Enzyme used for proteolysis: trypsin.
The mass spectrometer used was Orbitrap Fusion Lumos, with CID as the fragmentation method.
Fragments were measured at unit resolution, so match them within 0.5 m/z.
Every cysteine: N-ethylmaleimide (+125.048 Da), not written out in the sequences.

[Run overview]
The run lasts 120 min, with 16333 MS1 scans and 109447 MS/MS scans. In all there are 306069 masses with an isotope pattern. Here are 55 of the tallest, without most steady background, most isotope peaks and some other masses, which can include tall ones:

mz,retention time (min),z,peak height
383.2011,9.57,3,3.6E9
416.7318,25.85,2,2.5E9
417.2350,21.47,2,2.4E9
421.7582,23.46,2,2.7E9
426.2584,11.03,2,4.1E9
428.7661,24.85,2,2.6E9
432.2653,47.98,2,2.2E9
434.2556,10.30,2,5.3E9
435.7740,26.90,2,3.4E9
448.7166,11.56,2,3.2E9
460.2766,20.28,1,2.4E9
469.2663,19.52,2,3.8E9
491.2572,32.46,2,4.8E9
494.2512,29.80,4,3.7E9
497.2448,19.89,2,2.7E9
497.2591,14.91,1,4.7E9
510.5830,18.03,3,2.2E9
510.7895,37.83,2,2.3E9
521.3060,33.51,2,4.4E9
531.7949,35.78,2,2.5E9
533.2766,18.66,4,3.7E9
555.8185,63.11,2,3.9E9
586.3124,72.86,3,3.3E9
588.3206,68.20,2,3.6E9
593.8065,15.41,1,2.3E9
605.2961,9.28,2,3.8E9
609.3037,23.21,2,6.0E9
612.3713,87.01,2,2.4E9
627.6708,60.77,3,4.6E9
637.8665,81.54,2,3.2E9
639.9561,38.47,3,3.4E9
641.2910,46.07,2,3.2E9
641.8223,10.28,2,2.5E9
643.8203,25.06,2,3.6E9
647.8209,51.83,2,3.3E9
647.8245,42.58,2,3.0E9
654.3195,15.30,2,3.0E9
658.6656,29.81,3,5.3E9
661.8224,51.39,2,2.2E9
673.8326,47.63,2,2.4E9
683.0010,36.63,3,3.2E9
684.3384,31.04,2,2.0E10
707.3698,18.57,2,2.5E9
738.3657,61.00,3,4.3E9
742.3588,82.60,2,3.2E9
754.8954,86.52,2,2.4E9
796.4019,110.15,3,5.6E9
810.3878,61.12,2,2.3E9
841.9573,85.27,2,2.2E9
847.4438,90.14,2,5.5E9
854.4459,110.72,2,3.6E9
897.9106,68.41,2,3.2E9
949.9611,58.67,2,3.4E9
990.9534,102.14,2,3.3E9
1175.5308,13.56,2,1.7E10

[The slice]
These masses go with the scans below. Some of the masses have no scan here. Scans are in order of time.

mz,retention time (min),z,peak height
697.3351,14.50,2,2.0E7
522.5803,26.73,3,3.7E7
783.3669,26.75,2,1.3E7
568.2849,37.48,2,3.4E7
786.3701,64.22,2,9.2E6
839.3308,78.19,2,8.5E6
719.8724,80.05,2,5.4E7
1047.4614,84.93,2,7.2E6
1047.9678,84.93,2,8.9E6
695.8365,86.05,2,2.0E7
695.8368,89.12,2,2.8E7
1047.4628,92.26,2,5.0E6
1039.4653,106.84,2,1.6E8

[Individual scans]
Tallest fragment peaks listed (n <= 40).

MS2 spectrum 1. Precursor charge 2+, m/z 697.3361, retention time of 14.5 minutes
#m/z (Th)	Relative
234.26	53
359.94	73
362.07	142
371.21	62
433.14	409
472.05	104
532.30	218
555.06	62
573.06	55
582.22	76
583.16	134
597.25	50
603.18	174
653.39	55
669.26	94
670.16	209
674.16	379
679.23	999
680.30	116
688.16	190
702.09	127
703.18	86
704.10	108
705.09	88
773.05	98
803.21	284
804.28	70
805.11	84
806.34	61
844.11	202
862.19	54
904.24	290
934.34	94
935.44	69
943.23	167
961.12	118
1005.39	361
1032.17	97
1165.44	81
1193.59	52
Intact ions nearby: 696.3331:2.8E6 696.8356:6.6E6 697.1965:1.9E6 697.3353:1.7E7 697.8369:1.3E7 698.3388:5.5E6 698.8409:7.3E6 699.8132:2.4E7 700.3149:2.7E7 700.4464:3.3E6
Proposed peptides:
  EAGMTTEAAVAQSK, probability 99%
Fragment assignments: y3 at 362.07, b4-18 at 371.21, y4 at 433.14, b5-18 at 472.05, y5 at 532.30, b6-18 at 573.06, y12^2 at 597.25, y6 at 603.18, y7 at 674.16, precursor-18^2 at 688.16, b7-18 at 702.09, b8-18 at 773.05, y8 at 803.21, y8 iso1 at 804.28, b9-18 at 844.11, b9 at 862.19, y9 at 904.24, b10-18 at 943.23, b10 at 961.12, y10 at 1005.39, b11 at 1032.17, y12 at 1193.59

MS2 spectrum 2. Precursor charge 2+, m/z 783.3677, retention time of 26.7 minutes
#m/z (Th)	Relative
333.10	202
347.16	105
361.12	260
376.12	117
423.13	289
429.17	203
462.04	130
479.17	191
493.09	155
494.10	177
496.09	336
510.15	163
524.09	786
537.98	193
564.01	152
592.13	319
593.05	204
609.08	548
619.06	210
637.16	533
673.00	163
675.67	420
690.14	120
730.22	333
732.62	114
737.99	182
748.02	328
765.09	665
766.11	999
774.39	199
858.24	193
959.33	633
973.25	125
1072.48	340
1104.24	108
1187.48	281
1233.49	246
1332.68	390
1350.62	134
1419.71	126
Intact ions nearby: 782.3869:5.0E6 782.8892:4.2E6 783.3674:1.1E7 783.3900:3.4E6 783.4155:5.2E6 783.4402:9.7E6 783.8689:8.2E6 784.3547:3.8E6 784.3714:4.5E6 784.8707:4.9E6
Proposed peptides:
  TNYDLTQHMEVSK, probability 99%
Fragment assignments: y3 at 333.10, b3-18 at 361.12, y4 at 462.04, b4 at 494.10, y11^2 at 675.67, b6-18 at 690.14, y6 at 730.22, y12^2 at 732.62, precursor-18^2 at 774.39, y7 at 858.24, y8 at 959.33, b8 at 973.25, y9 at 1072.48, b9 at 1104.24, y10 at 1187.48, b10 at 1233.49, y11 at 1350.62

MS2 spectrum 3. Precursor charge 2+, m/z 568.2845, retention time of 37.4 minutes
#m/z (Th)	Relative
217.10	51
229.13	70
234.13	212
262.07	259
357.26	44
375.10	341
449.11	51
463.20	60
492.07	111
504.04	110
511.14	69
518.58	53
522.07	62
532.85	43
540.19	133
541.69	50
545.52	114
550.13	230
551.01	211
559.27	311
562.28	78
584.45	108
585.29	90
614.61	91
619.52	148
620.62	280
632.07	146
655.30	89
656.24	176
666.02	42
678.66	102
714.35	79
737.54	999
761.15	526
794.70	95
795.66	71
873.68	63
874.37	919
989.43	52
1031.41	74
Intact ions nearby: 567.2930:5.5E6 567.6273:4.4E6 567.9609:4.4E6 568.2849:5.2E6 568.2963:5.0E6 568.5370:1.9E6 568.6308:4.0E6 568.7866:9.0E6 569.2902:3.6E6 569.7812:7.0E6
Proposed peptides:
  NFIEQEIDK, probability 99%
Fragment assignments: a2 at 234.13, y2 or b2 at 262.07, y3 or b3 at 375.10, y4 or b4 at 504.04, y8^2 at 511.14, precursor-18^2 at 559.27, b5 or y5 at 632.07, y6 at 761.15, y7 at 874.37, b8 at 989.43

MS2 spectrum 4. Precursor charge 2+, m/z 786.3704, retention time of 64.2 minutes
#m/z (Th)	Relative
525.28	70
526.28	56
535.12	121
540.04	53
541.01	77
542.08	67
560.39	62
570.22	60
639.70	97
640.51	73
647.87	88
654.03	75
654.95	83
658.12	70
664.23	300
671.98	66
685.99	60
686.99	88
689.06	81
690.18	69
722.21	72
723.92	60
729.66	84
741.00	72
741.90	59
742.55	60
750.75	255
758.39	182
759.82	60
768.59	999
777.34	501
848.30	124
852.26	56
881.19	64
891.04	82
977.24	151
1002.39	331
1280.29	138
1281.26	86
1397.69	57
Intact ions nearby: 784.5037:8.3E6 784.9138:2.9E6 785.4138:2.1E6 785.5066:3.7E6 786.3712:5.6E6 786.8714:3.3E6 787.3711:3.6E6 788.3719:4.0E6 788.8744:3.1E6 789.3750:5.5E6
Proposed peptides:
  QYSSEEALENFVR, probability 99%
Fragment assignments: y4 at 535.12, y5 at 664.23, y12^2 at 722.21, y7 at 848.30, b8-17 at 891.04, y8 at 977.24, y11 or b11-18 at 1280.29, b12 at 1397.69

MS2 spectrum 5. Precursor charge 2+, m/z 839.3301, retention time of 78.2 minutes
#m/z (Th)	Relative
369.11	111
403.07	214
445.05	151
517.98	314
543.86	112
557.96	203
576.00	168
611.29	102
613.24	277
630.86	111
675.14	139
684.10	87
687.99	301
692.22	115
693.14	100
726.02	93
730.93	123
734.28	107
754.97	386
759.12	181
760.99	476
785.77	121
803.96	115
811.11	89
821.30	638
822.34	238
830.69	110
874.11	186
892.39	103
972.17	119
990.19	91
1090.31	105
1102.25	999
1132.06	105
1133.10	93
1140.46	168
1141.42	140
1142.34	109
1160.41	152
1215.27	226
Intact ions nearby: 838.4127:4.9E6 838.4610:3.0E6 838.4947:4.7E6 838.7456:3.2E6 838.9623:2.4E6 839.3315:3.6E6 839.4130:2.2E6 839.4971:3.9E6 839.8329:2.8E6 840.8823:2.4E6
Proposed peptides:
  ESDMICDAGIDCR, probability 99%
Fragment assignments: y2 at 403.07, y3 at 517.98, b5-18 at 557.96, b5 at 576.00, y5 at 687.99, y6 at 759.12, b6 at 803.96, y7 at 874.11, b8-18 at 972.17, b8 at 990.19, y8 at 1102.25, y9 at 1215.27

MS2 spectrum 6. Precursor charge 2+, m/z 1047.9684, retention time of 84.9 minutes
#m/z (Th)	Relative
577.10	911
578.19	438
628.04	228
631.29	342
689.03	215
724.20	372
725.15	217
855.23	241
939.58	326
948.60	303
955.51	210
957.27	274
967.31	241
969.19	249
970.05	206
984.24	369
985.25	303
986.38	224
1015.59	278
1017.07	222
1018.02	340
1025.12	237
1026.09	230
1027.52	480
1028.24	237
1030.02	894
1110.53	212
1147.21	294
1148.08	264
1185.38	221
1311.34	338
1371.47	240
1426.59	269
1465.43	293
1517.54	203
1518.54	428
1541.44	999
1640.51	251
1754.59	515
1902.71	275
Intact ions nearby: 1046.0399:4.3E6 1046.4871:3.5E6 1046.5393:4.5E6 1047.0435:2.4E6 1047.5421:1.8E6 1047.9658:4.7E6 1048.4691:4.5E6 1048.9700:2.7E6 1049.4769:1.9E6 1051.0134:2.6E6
Proposed peptides:
  IAGVNVDDYYEMM[Oxidation]PGFEK isolated at M+1, probability 60%
  IAGVNVDDYYEM[Oxidation]MPGFEK isolated at M+1, probability 5%
  IAGVN[Deamidated]VDDYYEMM[Oxidation]PGFEK, probability 5%
  something else, probability 30%
Fragment assignments for the first candidate: y5 at 577.10, y5 iso1 at 578.19, y6 at 724.20, y6 iso1 at 725.15, y7 at 855.23, y16^2 at 955.51, y8-17 at 967.31, y8 at 984.24, b10 at 1110.53, y9 at 1147.21, y9 iso1 at 1148.08, b13 at 1517.54

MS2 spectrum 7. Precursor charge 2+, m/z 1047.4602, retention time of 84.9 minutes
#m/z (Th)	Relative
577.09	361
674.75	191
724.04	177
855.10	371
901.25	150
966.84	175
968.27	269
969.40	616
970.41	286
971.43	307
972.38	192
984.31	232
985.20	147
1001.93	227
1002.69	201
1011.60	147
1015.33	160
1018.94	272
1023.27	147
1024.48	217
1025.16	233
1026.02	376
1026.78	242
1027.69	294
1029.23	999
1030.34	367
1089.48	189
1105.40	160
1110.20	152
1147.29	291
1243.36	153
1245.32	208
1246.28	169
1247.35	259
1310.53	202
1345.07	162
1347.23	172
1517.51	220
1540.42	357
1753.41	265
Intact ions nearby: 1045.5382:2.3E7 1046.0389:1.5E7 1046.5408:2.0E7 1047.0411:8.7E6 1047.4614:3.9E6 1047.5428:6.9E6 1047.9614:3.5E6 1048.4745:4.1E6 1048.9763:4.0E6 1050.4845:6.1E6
Proposed peptides:
  IAGVNVDDYYEMM[Oxidation]PGFEK, probability 70%
  IAGVNVDDYYEM[Oxidation]MPGFEK, probability 20%
Fragment assignments for the first candidate: y5 at 577.09, y6 at 724.04, y7 at 855.10, y8 at 984.31, y8 iso1 at 985.20, b10 at 1110.20, y9 at 1147.29, y10 at 1310.53, b13 at 1517.51, y12 at 1540.42, y14 at 1753.41

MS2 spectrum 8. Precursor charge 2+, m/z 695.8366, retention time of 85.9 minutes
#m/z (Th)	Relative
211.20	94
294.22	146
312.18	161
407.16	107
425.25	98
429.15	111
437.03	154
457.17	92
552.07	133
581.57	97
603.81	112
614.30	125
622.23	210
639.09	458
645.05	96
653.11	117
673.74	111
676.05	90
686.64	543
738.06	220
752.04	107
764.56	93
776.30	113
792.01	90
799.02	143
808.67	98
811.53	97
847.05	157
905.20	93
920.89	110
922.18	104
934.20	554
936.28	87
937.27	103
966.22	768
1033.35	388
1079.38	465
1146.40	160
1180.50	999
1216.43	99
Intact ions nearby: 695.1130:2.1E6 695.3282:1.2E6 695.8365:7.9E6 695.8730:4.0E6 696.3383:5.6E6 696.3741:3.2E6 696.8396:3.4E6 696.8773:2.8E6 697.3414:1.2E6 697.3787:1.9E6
Proposed peptides:
  PLTICVSDFDR, probability 99%
Fragment assignments: b2 at 211.20, b3 at 312.18, b4-18 at 407.16, b4 at 425.25, y3 at 437.03, y4 at 552.07, y5 at 639.09, b5 at 653.11, precursor-18^2 at 686.64, y6 at 738.06, b6 at 752.04, b8-18 at 936.28, y7 at 966.22, y8 at 1079.38, y9 at 1180.50, b10 at 1216.43

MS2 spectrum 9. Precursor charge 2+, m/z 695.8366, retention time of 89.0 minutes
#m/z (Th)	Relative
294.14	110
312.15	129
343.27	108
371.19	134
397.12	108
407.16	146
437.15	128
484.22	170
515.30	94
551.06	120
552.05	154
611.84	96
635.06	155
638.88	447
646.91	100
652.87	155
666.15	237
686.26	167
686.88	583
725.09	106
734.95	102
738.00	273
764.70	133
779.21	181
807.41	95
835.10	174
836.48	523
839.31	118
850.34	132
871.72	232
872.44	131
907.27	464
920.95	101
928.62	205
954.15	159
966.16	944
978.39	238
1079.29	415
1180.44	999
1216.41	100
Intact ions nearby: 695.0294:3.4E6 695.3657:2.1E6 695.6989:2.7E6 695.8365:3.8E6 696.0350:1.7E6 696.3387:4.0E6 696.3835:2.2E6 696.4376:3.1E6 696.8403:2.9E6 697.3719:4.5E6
The same precursor as scan 8, but 3 min later. Shared peaks include that scan's b10, y3, y4, y5, y6, y7, y8 and y9.
Proposed peptides:
  PLTICVSDFDR, probability 99%
Fragment assignments: b3 at 312.15, a4 at 397.12, b4-18 at 407.16, y3 at 437.15, y4 at 552.05, b5-18 at 635.06, y5 at 638.88, precursor-18^2 at 686.88, y6 at 738.00, b7 at 839.31, b8 at 954.15, y7 at 966.16, y8 at 1079.29, y9 at 1180.44, b10 at 1216.41

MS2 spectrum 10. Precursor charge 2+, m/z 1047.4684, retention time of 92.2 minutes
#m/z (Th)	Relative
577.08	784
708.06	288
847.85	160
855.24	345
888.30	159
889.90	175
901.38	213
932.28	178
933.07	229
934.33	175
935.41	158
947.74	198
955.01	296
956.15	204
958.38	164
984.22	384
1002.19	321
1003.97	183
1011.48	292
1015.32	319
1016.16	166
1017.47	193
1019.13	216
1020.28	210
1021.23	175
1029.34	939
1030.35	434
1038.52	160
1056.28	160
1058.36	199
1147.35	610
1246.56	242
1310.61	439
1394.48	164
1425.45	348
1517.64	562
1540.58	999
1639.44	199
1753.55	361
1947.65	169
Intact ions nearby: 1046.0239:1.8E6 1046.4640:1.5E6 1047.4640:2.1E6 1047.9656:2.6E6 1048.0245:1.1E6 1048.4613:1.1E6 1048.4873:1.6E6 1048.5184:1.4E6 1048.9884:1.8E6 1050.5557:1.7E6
Proposed peptides:
  IAGVNVDDYYEM[Oxidation]MPGFEK, probability 80%
  IAGVNVDDYYEMM[Oxidation]PGFEK, probability 10%
Fragment assignments for the first candidate: y5 at 577.08, y6 at 708.06, y7 at 855.24, y8 at 984.22, precursor-18^2 at 1038.52, y9 at 1147.35, y10 at 1310.61, y11 at 1425.45, b13 at 1517.64, y12 at 1540.58, y13 at 1639.44, y14 at 1753.55, b17 at 1947.65

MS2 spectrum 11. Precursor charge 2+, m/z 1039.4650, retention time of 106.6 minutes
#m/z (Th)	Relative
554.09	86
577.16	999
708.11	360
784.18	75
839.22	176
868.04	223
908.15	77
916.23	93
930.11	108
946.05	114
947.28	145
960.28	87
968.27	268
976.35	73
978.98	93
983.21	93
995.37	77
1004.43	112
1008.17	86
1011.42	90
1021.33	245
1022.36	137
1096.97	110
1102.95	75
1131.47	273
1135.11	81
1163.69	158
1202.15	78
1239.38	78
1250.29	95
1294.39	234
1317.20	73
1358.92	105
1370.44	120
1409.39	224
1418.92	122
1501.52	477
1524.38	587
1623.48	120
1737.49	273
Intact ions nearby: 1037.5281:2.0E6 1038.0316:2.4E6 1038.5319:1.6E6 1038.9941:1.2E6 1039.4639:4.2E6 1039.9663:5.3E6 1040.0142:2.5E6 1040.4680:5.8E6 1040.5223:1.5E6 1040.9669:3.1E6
Proposed peptides:
  IAGVNVDDYYEMMPGFEK, probability 99%
Fragment assignments: b6 at 554.09, y5 at 577.16, y6 at 708.11, b8 at 784.18, y7 at 839.22, b9 at 947.28, y8 at 968.27, y9 at 1131.47, b11 at 1239.38, y10 at 1294.39, b12 at 1370.44, y11 at 1409.39, b13 at 1501.52, y12 at 1524.38, y13 at 1623.48, y14 at 1737.49

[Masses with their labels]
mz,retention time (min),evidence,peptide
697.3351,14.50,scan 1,EAGMTTEAAVAQSK
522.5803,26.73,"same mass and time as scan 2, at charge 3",TNYDLTQHMEVSK
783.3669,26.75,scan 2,TNYDLTQHMEVSK
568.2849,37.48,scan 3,NFIEQEIDK
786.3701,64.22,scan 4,QYSSEEALENFVR
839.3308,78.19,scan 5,ESDMICDAGIDCR
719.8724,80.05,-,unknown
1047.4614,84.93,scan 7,IAGVNVDDYYEMM[Oxidation]PGFEK (site uncertain)
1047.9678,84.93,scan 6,IAGVNVDDYYEMM[Oxidation]PGFEK isolated at M+1 (uncertain)
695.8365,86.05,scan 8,PLTICVSDFDR
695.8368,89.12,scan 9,PLTICVSDFDR
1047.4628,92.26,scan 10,IAGVNVDDYYEM[Oxidation]MPGFEK (site uncertain)
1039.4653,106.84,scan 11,IAGVNVDDYYEMMPGFEK